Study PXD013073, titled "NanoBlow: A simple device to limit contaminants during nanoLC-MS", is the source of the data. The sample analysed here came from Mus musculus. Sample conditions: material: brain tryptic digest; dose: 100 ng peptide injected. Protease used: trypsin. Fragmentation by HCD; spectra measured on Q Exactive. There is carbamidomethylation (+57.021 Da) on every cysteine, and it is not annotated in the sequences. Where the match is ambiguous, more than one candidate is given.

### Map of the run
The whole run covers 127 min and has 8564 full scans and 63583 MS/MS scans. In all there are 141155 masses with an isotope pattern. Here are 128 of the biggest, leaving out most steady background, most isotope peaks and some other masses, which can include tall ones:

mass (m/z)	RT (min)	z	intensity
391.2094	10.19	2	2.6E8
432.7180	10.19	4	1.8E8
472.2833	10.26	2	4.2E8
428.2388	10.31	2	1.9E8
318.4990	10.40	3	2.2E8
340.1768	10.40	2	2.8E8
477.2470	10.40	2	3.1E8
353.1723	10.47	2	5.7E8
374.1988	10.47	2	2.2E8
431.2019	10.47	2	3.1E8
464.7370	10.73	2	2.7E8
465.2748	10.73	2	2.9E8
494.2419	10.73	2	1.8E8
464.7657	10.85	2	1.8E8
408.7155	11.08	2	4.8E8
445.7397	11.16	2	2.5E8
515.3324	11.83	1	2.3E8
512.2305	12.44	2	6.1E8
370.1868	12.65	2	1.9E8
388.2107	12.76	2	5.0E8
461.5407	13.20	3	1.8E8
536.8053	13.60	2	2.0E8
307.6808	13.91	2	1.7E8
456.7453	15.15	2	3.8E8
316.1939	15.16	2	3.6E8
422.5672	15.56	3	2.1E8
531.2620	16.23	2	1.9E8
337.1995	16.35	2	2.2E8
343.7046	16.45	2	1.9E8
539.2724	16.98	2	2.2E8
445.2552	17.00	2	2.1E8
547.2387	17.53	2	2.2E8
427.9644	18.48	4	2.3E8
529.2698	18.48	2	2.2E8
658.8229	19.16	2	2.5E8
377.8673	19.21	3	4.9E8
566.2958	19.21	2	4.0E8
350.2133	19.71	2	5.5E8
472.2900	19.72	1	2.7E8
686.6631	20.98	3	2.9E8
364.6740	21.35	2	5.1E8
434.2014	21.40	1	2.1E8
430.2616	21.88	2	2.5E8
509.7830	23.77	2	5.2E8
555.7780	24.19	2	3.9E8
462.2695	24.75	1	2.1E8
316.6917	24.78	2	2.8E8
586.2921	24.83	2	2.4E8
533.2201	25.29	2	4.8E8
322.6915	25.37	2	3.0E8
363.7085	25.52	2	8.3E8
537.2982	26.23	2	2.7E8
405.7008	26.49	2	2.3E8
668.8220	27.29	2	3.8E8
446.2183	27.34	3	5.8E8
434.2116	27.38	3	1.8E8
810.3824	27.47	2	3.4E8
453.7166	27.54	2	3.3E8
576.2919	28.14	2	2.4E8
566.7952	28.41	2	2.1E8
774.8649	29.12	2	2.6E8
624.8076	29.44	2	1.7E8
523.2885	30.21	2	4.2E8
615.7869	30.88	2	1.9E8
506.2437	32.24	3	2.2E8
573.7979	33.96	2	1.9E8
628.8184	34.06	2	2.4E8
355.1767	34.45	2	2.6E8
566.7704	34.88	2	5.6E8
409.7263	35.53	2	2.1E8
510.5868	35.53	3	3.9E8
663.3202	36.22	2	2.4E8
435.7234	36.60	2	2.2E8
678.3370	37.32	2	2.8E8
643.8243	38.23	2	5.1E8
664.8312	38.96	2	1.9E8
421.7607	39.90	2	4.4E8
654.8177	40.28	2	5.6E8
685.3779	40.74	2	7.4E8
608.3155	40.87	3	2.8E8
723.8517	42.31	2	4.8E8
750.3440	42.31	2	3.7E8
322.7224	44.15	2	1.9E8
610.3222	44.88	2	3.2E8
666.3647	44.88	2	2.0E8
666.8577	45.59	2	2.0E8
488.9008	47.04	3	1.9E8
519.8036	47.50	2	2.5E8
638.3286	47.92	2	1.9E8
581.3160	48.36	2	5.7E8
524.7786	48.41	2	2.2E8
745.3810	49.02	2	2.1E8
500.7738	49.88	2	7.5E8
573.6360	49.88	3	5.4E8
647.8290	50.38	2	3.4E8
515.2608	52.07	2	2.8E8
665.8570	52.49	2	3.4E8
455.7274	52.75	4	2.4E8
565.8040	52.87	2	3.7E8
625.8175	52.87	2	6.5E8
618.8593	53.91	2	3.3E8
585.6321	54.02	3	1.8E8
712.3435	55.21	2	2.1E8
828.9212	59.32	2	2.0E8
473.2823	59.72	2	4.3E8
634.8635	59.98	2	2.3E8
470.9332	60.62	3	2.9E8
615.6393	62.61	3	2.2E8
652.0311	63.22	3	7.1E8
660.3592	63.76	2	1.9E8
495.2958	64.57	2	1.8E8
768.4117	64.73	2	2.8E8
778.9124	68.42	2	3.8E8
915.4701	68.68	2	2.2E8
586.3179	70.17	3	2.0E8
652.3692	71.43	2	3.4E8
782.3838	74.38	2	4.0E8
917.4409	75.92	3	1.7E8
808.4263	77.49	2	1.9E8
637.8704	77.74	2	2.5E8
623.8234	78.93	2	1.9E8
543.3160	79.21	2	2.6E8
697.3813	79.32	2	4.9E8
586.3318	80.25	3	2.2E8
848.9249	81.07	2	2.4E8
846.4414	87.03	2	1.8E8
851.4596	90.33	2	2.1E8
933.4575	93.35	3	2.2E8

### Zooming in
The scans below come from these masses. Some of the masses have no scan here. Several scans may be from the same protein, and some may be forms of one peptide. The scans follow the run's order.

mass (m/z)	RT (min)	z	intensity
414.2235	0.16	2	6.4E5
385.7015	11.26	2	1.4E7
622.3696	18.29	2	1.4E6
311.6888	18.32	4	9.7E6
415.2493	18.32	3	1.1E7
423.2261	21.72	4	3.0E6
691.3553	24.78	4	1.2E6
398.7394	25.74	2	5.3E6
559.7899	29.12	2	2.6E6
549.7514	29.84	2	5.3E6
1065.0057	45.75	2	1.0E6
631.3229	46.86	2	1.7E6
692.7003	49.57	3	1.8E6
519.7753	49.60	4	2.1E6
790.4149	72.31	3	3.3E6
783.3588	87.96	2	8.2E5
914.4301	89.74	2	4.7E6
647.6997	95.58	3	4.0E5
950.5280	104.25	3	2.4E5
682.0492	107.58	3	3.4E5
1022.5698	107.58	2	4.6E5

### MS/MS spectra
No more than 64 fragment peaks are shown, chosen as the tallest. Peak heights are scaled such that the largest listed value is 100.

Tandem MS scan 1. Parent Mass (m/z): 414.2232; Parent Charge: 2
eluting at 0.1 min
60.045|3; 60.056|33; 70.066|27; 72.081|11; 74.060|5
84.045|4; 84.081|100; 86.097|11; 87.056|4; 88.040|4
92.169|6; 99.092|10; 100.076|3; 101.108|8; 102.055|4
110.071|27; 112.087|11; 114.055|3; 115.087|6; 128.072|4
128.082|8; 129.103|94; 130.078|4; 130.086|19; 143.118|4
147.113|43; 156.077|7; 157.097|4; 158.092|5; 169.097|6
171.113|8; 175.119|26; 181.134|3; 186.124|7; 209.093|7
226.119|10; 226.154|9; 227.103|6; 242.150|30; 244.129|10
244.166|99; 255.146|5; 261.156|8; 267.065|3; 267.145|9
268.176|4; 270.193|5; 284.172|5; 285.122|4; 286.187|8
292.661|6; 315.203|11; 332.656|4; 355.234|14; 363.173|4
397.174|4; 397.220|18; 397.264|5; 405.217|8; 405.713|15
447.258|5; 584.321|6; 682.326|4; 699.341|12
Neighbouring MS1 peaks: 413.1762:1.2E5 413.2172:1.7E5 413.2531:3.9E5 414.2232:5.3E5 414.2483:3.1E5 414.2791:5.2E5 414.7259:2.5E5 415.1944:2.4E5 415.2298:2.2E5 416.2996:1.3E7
Explained peaks: y1 +K (147.113); y2 +N (261.156); y4 +SV (447.258); y5 +H (584.321); y5 2+ (292.661); y6 +D (699.341); b2 +KD (244.129); y1-H2O (129.103); y1-NH3 (130.086); b2-H2O (226.119); b2-NH3 (227.103); b6-NH3 2+ (332.656); a1 (101.108); precursor-H2O 2+ (405.217); precursor-NH3 2+ (405.713); imm S (60.045); imm V (72.081); imm K-NH3 (84.081); imm N (87.056); imm D (88.040); imm H (110.071)
Top candidate: KDHSVNK
Reliability: high, 99%
Lower-ranked matches: -
Source protein: Lymphocyte antigen 6H (Ly6h, Q9WUC3)

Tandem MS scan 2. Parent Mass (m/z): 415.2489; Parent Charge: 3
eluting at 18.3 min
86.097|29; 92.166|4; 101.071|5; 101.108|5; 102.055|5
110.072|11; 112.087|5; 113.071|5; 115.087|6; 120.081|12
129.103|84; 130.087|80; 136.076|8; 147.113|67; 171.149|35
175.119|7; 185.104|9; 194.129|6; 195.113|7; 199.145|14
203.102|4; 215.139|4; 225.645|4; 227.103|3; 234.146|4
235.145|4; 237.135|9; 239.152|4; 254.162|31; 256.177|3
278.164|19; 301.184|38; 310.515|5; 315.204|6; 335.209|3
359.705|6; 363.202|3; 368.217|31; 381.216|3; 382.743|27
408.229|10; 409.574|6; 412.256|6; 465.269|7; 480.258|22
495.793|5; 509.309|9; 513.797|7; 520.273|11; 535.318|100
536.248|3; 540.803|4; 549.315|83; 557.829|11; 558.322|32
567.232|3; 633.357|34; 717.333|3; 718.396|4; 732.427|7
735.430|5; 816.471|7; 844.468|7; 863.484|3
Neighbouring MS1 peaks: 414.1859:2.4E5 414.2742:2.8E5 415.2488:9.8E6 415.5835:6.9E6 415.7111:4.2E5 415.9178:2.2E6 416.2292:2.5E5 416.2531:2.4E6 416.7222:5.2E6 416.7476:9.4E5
Explained peaks: y1 +K (147.113); y3 +PA (315.204); y4 +P (412.256); y5 +P (509.309); y7 2+ +VR (382.743); y9 2+ +PE (495.793); b2 +PR (254.162); b4 +PE (480.258); b6 +VR (735.430); b6 2+ (368.217); b8 2+ +PP (465.269); b9 2+ +P (513.797); b10 2+ +A (549.315); y1-H2O (129.103); y1-NH3 (130.087); b2-NH3 (237.135); b6-NH3 (718.396); b6-NH3 2+ (359.705); b7-NH3 2+ (408.229); b10-NH3 2+ (540.803); precursor-NH3 3+ (409.574); internal PP (195.113); internal PE (227.103); internal VR (256.177); internal PPPA (363.202); imm K (101.108); imm E (102.055); imm R-NH3 (112.087)
Top candidate: PRPEVRPPPAK
Reliability: high, 99%
Lower-ranked matches: -
Source protein: Myelin-associated oligodendrocyte basic protein (Mobp, Q9D2P8)

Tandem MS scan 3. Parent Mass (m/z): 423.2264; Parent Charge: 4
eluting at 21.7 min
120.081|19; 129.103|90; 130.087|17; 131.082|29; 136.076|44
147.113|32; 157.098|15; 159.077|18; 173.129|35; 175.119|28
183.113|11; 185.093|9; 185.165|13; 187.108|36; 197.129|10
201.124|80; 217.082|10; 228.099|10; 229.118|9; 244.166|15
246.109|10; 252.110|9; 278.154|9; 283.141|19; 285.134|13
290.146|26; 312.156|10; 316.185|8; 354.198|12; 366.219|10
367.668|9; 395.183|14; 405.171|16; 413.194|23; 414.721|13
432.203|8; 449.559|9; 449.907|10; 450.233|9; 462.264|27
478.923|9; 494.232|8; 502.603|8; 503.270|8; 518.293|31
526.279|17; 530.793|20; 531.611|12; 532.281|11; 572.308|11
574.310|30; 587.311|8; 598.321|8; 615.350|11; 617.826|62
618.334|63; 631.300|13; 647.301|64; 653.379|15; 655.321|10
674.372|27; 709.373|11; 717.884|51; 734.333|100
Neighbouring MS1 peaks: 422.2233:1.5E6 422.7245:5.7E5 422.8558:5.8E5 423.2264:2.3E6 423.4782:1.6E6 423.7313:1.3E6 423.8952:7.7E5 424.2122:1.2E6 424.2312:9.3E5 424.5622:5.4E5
Explained peaks: y1 +R (175.119); y6 (653.379); y8 2+ +NR (462.264); y9 2+ +H (530.793); y9 3+ (354.198); y10 2+ +S (574.310); y11 2+ +S (617.826); y12 2+ +L (674.372); y13 2+ +S (717.884); y13 3+ (478.923); y14 3+ +A (502.603); y15 3+ +S (531.611); b2 +PS (185.093); y13-NH3 2+ (709.373); b9-H2O 2+ (432.203); a2 (157.098); internal SAS-H2O (228.099); internal SAS (246.109)
Top candidate: PSASLSSHNRPPVQGR
Reliability: high, 99%
Lower-ranked matches: -
Source protein: Synapsin-3 (Syn3, Q8JZP2)

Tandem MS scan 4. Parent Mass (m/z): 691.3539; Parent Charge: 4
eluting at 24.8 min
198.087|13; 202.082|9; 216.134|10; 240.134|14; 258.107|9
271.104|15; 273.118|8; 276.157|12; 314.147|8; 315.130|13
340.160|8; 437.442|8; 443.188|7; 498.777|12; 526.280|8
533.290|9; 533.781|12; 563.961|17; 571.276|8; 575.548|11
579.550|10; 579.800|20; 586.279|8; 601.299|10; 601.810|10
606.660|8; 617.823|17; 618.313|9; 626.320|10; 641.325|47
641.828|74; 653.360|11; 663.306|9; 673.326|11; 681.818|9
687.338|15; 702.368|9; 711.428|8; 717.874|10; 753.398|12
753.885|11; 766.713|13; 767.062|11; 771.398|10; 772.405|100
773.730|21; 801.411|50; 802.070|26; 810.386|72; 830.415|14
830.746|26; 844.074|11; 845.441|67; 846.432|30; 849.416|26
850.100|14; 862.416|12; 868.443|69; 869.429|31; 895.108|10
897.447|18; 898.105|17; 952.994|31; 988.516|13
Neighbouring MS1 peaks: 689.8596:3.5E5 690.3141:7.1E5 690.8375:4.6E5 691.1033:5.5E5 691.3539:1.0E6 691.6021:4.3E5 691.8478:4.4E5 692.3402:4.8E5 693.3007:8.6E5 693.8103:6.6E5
Explained peaks: y6 (653.360); y11 2+ (617.823); y13 2+ +SL (717.874); y14 2+ +A (753.398); y16 2+ +PS (845.441); y16 3+ (563.961); y17 3+ +K (606.660); y18 2+ +S (952.994); y19 2+ +A (988.516); y22 3+ +PNQ (772.405); y24 3+ +SS (830.415); y25 3+ +G (849.416); y26 3+ +G (868.443); y27 3+ +S (897.447); b4 (273.118); b25 3+ (801.411); b26 3+ +Q (844.074); b3-H2O (198.087); internal SGG (202.082); internal SK (216.134); internal NQA (314.147); internal PNQ (340.160); internal PNQASK (626.320); y24 3+ M+1 (830.746)
Top candidate: ASGGSSPNQASKPSASLSSHNRPPVQGR picked at isotope +1
Reliability: fairly high, 90%
Lower-ranked matches: ASGGSSPN[Deamidated]QASKPSASLSSHNRPPVQGR (very low, 5%)
Source protein: Synapsin-3 (Syn3, Q8JZP2)

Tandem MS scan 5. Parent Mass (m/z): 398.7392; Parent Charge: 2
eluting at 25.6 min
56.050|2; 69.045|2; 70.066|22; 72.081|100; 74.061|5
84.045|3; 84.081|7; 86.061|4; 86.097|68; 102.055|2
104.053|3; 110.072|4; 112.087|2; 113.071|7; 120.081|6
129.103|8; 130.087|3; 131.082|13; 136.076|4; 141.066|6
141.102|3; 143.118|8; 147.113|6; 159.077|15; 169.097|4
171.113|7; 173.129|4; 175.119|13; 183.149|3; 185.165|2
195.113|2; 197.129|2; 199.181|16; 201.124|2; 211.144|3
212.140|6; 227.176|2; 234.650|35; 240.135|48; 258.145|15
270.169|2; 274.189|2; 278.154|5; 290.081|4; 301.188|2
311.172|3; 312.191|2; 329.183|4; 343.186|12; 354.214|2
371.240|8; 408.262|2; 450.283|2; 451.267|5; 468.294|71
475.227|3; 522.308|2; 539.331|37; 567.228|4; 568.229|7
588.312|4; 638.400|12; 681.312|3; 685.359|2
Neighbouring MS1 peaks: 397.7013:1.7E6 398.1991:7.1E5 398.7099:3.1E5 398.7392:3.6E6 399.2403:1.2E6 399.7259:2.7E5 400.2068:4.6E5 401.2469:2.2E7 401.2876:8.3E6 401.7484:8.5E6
Explained peaks: y1 +R (175.119); y2 +V (274.189); y3 +P (371.240); y4 +P (468.294); y4 2+ (234.650); y5 +A (539.331); y5 2+ (270.169); y6 +V (638.400); b2 +GT (159.077); b3 +V (258.145); b4 +A (329.183); y3-NH3 (354.214); y4-H2O (450.283); y4-NH3 (451.267); y5-NH3 (522.308); b2-H2O (141.066); b3-H2O (240.135); b4-H2O (311.172); a2 (131.082); a4 (301.188); internal AP-CO (141.102); internal VA-CO (143.118); internal AP (169.097); internal VA (171.113); internal TV-CO (173.129); internal PP (195.113); internal PV (197.129); internal TV (201.124); imm P (70.066); imm V (72.081); imm T (74.061); imm R-NH3 (112.087)
Top candidate: GTVAPPVR
Reliability: high, 99%
Lower-ranked matches: -
Source protein: Isoaspartyl peptidase/L-asparaginase (Asrgl1, Q8C0M9)

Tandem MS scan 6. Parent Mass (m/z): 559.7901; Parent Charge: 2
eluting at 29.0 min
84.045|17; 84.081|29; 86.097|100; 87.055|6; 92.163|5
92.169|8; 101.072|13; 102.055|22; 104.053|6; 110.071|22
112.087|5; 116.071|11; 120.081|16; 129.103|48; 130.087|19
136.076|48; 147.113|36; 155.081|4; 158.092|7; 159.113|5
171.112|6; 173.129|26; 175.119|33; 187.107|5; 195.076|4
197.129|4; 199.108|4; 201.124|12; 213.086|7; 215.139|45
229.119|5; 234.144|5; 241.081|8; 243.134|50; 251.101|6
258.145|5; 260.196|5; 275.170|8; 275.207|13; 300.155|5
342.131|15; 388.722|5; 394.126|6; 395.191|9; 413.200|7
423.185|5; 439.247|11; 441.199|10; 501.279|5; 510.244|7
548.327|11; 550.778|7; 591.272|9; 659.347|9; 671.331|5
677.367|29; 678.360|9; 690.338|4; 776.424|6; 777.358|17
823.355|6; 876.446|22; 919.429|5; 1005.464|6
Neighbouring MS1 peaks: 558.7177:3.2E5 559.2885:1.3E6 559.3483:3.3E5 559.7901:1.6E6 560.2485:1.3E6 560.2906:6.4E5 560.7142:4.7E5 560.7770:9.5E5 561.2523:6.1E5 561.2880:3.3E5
Explained peaks: y1 +K (147.113); y2 +Q (275.170); y5 +NSD (591.272); y6 +V (690.338); y7 +S (777.358); y8 +V (876.446); b2 +LE (243.134); y1-H2O (129.103); y1-NH3 (130.087); y2-NH3 (258.145); a2 (215.139); precursor-H2O 2+ (550.778); imm E-H2O (84.045); imm K-NH3 (84.081); imm L/I (86.097); imm N (87.055); imm Q (101.072); imm E (102.055)
Top candidate: LEVSVNSDQK
Reliability: high, 99%
Lower-ranked matches: -
Source protein: Integrin alpha-V (Itgav, P43406)

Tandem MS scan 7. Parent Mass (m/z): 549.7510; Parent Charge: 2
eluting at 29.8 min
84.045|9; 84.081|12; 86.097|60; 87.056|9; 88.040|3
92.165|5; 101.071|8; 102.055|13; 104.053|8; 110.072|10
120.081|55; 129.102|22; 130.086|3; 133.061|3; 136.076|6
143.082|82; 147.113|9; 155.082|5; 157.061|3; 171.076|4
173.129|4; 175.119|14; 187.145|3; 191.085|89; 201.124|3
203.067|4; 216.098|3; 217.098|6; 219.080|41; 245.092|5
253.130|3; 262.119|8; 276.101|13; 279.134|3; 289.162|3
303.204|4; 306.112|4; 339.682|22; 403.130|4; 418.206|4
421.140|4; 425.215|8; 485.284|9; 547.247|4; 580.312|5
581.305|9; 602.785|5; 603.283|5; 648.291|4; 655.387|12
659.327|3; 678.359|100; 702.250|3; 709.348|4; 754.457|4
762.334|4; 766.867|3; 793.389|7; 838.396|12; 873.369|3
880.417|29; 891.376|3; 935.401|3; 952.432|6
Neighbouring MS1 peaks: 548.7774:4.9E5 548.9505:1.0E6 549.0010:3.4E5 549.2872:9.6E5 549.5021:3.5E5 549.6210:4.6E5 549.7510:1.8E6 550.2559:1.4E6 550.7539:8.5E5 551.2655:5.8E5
Explained peaks: y1 +R (175.119); y3 +SY (425.215); y5 +GV (581.305); y6 +P (678.359); y6 2+ (339.682); y7 +D (793.389); y8 +S (880.417); b2 +SM (219.080); b3 +S (306.112); b4 +D (421.140); b4-H2O (403.130); a2 (191.085); internal PG (155.082); internal SD (203.067); imm D (88.040); imm M (104.053); imm Y (136.076)
Top candidate: SMSDPGVSYR
Reliability: high, 99%
Lower-ranked matches: -
Source protein: Pyruvate dehydrogenase E1 component subunit alpha, somatic form, mitochondrial (Pdha1, P35486)

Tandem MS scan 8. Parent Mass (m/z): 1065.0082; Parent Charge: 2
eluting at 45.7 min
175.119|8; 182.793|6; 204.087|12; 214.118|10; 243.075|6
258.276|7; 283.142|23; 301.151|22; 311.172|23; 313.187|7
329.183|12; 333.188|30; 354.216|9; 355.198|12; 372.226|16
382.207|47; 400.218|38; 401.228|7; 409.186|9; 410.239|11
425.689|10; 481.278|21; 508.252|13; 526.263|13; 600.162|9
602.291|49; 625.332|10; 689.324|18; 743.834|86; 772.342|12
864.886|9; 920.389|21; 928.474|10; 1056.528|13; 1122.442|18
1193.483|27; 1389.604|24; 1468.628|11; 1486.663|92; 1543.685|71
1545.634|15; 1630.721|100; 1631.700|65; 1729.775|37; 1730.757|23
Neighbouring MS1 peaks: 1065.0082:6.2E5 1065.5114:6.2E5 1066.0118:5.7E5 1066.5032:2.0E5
Explained peaks: y1 +R (175.119); y3 +SA (333.188); y6 +PGD (602.291); y7 +S (689.324); y9 +CA (920.389); y11 +SD (1122.442); y12 +A (1193.483); y14 +PV (1389.604); y15 +P (1486.663); y15 2+ (743.834); y16 +G (1543.685); y16 2+ (772.342); y17 +S (1630.721); y18 +V (1729.775); b3 +AAA (214.118); b4 +S (301.151); b5 +V (400.218); b4-H2O (283.142); b5-H2O (382.207); b6-H2O (481.278); b8-H2O (625.332); a5 (372.226); internal AASV (329.183); internal PVAS (355.198)
Top candidate: AAASVVSGPPVASDCASPGDSAR
Reliability: high, 99%
Lower-ranked matches: -
Source protein: Caskin-1 (Caskin1, Q6P9K8)

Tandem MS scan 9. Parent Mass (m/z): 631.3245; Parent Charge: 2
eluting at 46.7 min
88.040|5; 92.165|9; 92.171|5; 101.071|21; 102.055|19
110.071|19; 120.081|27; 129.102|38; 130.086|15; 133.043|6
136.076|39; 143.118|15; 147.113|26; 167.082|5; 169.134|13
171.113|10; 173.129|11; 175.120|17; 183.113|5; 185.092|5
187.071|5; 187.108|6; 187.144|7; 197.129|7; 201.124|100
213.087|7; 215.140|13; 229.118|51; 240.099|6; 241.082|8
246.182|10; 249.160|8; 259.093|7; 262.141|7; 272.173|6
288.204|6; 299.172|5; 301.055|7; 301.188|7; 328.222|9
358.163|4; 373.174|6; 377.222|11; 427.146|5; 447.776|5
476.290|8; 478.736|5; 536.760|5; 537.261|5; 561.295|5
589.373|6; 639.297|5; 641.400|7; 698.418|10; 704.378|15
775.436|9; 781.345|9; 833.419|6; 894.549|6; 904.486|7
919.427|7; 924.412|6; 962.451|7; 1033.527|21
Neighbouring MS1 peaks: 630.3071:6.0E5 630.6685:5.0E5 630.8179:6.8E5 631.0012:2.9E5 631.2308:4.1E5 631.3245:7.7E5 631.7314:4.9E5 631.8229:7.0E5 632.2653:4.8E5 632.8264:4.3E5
Explained peaks: y1 +K (147.113); y2 +V (246.182); y3 +M (377.222); y4 +V (476.290); y5 +I (589.373); y7 +GE (775.436); y8 +E (904.486); y9 +E (1033.527); b2 +VE (229.118); b3 +E (358.163); y1-H2O (129.102); y1-NH3 (130.086); a2 (201.124); imm E (102.055)
Top candidate: VEEEGEIVMVK
Reliability: high, 99%
Lower-ranked matches: -
Source protein: Rap guanine nucleotide exchange factor 2 (Rapgef2, Q8CHG7)

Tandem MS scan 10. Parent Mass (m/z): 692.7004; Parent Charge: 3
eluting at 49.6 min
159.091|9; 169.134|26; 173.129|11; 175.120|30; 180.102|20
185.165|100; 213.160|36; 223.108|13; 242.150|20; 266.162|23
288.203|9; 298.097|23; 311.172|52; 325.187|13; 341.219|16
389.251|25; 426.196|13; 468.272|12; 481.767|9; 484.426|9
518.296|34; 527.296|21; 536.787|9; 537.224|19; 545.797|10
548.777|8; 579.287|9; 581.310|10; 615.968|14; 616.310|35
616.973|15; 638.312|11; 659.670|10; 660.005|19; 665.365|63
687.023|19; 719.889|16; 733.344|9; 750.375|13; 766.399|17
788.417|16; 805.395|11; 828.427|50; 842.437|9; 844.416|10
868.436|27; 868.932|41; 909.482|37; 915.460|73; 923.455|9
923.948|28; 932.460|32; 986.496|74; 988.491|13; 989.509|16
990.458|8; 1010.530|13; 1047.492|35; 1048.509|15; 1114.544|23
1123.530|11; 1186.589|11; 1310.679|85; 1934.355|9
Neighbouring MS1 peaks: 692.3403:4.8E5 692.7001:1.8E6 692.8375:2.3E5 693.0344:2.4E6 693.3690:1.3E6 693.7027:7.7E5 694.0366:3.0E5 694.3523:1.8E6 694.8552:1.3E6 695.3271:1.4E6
Explained peaks: y1 +R (175.120); y2 +L (288.203); y3 +T (389.251); y4 +E (518.296); y5 +F (665.365); y6 +Y (828.427); y7 +S (915.460); y8 +A (986.496); y9 +Q (1114.544); y11 +PV (1310.679); y12 2+ +K (719.889); y13 2+ +H (788.417); y14 2+ +C (868.436); y15 2+ +Q (932.460); y16 3+ +L (659.670); b2 +VL (213.160); b3 +Q (341.219); b5 +CH (638.312); b6 +K (766.399); b8 2+ +PV (481.767); b9 2+ +Q (545.797); b10 2+ +A (581.310); b14 2+ (844.416); y9-H2O 2+ (548.777); y15-H2O 2+ (923.455); y15-NH3 2+ (923.948); b9-H2O 2+ (536.787); b11-NH3 2+ (616.310); a2 (185.165); precursor-NH3 3+ (687.023); internal LQ (242.150); internal HK (266.162); internal CH (298.097); internal PVQ (325.187); internal CHK (426.196); y16 3+ M+1 (660.005); y14 2+ M+1 (868.932)
Top candidate: VLQCHKPVQASYFETLR
Reliability: high, 99%
Lower-ranked matches: -
Source protein: Small ribosomal subunit protein eS10 (Gm49804, A0A3B2W864)

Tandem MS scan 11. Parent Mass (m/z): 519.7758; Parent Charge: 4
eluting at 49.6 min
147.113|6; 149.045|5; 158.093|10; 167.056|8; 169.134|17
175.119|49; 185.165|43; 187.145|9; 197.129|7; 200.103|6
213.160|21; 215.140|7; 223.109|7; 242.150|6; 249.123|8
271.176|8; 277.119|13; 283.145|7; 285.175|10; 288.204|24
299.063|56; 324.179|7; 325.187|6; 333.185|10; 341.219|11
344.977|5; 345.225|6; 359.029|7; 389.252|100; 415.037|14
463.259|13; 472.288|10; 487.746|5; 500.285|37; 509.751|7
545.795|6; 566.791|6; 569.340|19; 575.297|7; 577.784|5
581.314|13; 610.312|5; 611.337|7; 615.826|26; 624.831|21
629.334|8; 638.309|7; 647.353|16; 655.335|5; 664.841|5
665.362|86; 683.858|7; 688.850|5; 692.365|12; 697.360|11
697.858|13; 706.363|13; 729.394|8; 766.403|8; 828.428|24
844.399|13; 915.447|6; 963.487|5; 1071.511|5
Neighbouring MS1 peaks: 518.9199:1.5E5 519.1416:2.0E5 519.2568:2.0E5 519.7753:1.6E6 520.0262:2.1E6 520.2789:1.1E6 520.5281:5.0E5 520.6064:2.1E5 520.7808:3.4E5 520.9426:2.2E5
The same neutral mass as scan 10, at another charge and at about the same time. Shared peaks include that scan's b6, b9 2+, b10 2+, y1, y2, y3, y5 and y6.
Explained peaks: y1 +R (175.119); y2 +L (288.204); y3 +T (389.252); y5 +FE (665.362); y5 2+ (333.185); y6 +Y (828.428); b2 +VL (213.160); b3 +Q (341.219); b5 +CH (638.309); b6 +K (766.403); b9 2+ +PVQ (545.795); b10 2+ +A (581.314); b11 2+ +S (624.831); b12 2+ +Y (706.363); y1-NH3 (158.093); y2-NH3 (271.176); y4-H2O (500.285); y5-H2O (647.353); y5-H2O 2+ (324.179); b11-H2O 2+ (615.826); b12-H2O 2+ (697.360); a2 (185.165); a5 (610.312); internal PV-CO (169.134); internal TL-CO (187.145); internal PV (197.129); internal QA (200.103); internal TL (215.140); internal LQ (242.150); internal FE-CO (249.123); internal FE (277.119); internal PVQ (325.187); b12-H2O 2+ M+1 (697.858)
Top candidate: VLQCHKPVQASYFETLR
Reliability: high, 99%
Lower-ranked matches: -
Source protein: Small ribosomal subunit protein eS10 (Gm49804, A0A3B2W864)

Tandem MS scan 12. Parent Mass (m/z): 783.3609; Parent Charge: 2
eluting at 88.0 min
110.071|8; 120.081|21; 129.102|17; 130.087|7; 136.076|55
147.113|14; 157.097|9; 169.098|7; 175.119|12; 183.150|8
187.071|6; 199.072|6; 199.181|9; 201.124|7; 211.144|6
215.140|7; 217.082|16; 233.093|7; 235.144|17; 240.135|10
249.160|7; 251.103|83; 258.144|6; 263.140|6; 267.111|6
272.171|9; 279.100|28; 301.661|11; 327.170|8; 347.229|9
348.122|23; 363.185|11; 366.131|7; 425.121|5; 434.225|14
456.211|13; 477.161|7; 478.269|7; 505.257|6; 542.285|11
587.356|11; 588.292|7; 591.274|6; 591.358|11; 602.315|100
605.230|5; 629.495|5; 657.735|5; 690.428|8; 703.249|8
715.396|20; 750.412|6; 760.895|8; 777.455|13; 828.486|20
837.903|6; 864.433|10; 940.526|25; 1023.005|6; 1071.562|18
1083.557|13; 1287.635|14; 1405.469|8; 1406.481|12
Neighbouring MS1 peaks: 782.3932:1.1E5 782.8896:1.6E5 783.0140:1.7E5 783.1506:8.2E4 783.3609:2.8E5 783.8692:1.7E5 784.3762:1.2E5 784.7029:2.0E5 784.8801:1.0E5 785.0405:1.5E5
Explained peaks: y1 +K (147.113); y3 +TV (347.229); y4 +M (478.269); y5 +I (591.358); y6 +V (690.428); y7 +S (777.455); y8 +Y (940.526); y9 +M (1071.562); y11 +SE (1287.635); b2 +DY (279.100); b3 +S (366.131); y1-H2O (129.102); y1-NH3 (130.087); b3-H2O (348.122); b4-H2O (477.161); a2 (251.103); imm Y (136.076)
Top candidate: DYSEMYSVIMTVK
Reliability: fairly high, 90%
Lower-ranked matches: -
Source protein: Sodium-dependent neutral amino acid transporter SLC6A17 (Slc6a17, Q8BJI1)

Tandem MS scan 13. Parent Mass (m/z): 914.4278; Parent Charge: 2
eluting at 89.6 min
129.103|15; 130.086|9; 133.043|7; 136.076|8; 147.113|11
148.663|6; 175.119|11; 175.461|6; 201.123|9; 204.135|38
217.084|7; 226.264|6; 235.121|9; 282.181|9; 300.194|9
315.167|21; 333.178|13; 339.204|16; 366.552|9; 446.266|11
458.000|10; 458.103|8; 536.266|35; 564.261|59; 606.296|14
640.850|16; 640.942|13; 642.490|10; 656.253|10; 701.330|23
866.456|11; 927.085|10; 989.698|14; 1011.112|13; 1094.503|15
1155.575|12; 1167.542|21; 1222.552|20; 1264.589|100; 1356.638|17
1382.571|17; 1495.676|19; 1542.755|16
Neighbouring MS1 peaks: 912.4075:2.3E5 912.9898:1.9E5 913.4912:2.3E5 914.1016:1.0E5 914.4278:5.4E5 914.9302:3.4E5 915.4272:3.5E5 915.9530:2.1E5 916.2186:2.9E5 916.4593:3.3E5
Explained peaks: no assignments
Top candidate: no peptide assigned

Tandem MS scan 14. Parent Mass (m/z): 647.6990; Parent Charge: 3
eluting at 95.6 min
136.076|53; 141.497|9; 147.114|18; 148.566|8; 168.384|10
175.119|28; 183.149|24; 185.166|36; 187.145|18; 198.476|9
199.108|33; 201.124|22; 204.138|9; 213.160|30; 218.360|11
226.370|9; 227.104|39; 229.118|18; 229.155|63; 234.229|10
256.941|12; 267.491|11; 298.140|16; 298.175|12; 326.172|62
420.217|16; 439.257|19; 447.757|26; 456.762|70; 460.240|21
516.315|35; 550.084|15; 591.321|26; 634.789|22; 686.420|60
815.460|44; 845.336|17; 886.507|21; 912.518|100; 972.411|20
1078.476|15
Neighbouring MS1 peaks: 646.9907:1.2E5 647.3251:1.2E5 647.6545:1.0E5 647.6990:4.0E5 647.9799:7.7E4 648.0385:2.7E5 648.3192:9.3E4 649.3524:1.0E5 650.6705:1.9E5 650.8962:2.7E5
Explained peaks: y1 +R (175.119); y4 +EVI (516.315); y6 +AV (686.420); y7 +E (815.460); y8 +P (912.518); y8 2+ (456.762); b2 +LV (213.160); b5 +YSQ (591.321); y8-H2O 2+ (447.757); a2 (185.166); internal PE-CO (199.108); internal LD-CO (201.124); internal PE (227.104); internal LD (229.118); internal PEA (298.140); internal PLD (326.172); internal PLDL (439.257); imm Y (136.076)
Top candidate: LVYSQPLDLPEAVEVIR
Reliability: fairly high, 90%
Lower-ranked matches: -
Source protein: DmX-like protein 2 (Dmxl2, Q8BPN8)

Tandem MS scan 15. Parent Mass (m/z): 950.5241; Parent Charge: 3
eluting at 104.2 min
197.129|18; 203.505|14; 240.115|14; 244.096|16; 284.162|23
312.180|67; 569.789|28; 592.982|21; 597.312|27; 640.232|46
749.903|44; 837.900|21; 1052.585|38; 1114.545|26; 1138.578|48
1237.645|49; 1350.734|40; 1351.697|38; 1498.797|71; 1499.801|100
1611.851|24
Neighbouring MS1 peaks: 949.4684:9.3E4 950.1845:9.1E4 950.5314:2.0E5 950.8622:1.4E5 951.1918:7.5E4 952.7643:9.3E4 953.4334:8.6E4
Explained peaks: y10 (1138.578); y10 2+ (569.789); y11 +V (1237.645); y12 +L (1350.734)
Top candidate: VVLRGEVAYIDGQVLVPPGYGQDVRK with a sodium ion in place of a proton (+21.982 Da) (unlocalised)
Reliability: low, 40%
Lower-ranked matches: IPENVSLQDAAVLPVSYGTAILAVDHR picked at isotope +1 (very low, 15%)
Source protein: Multifunctional protein CAD (Cad, B2RQC6), if the peptide is right

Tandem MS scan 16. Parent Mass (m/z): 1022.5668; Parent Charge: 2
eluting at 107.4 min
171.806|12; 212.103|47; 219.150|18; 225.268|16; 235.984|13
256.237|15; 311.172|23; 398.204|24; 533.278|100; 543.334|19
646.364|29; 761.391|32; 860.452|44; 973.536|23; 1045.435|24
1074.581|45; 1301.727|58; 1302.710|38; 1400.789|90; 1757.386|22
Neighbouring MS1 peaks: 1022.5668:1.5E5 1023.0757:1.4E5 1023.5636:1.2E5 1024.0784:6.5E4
Explained peaks: y5 (533.278); y6 +L (646.364); y7 +D (761.391); y8 +V (860.452); y9 +L (973.536); y10 +T (1074.581); y12 +NL (1301.727); y13 +V (1400.789); a2 (219.150); internal PN (212.103); internal PNV (311.172); internal SPNV (398.204)
Top candidate: VFSPNVVNLTLVDLPGMTK
Reliability: fairly high, 90%
Lower-ranked matches: -
Source protein: Dynamin-1-like protein (Dnm1l, Q8K1M6)

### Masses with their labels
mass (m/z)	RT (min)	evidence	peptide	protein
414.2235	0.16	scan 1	KDHSVNK	Ly6h
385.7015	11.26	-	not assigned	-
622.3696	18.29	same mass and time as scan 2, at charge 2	PRPEVRPPPAK	Mobp
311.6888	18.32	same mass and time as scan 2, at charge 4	PRPEVRPPPAK	Mobp
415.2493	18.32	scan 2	PRPEVRPPPAK	Mobp
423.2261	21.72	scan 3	PSASLSSHNRPPVQGR	Syn3
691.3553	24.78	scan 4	ASGGSSPNQASKPSASLSSHNRPPVQGR picked at isotope +1	Syn3
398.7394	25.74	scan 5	GTVAPPVR	Asrgl1
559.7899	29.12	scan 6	LEVSVNSDQK	Itgav
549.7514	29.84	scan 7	SMSDPGVSYR	Pdha1
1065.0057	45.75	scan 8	AAASVVSGPPVASDCASPGDSAR	Caskin1
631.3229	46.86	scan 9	VEEEGEIVMVK	Rapgef2
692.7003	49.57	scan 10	VLQCHKPVQASYFETLR	Small ribosomal subunit protein eS10 (A0A3B2W864)
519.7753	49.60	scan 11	VLQCHKPVQASYFETLR	Small ribosomal subunit protein eS10 (A0A3B2W864)
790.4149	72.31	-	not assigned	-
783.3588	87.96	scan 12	DYSEMYSVIMTVK	Slc6a17
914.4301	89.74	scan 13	not assigned	-
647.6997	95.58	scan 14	LVYSQPLDLPEAVEVIR	Dmxl2
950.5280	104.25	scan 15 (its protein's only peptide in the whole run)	VVLRGEVAYIDGQVLVPPGYGQDVRK with a sodium ion in place of a proton (+21.982 Da); the site is not settled (only a guess)	Cad, if the peptide is right (rests on one peptide)
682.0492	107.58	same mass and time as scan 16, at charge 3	VFSPNVVNLTLVDLPGMTK	Dnm1l
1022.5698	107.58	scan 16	VFSPNVVNLTLVDLPGMTK	Dnm1l

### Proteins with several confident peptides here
- Scans 3 and 4: 2 peptides of Synapsin-3 (Syn3, Q8JZP2). These scans cover residues 489-516 of its 579 residues.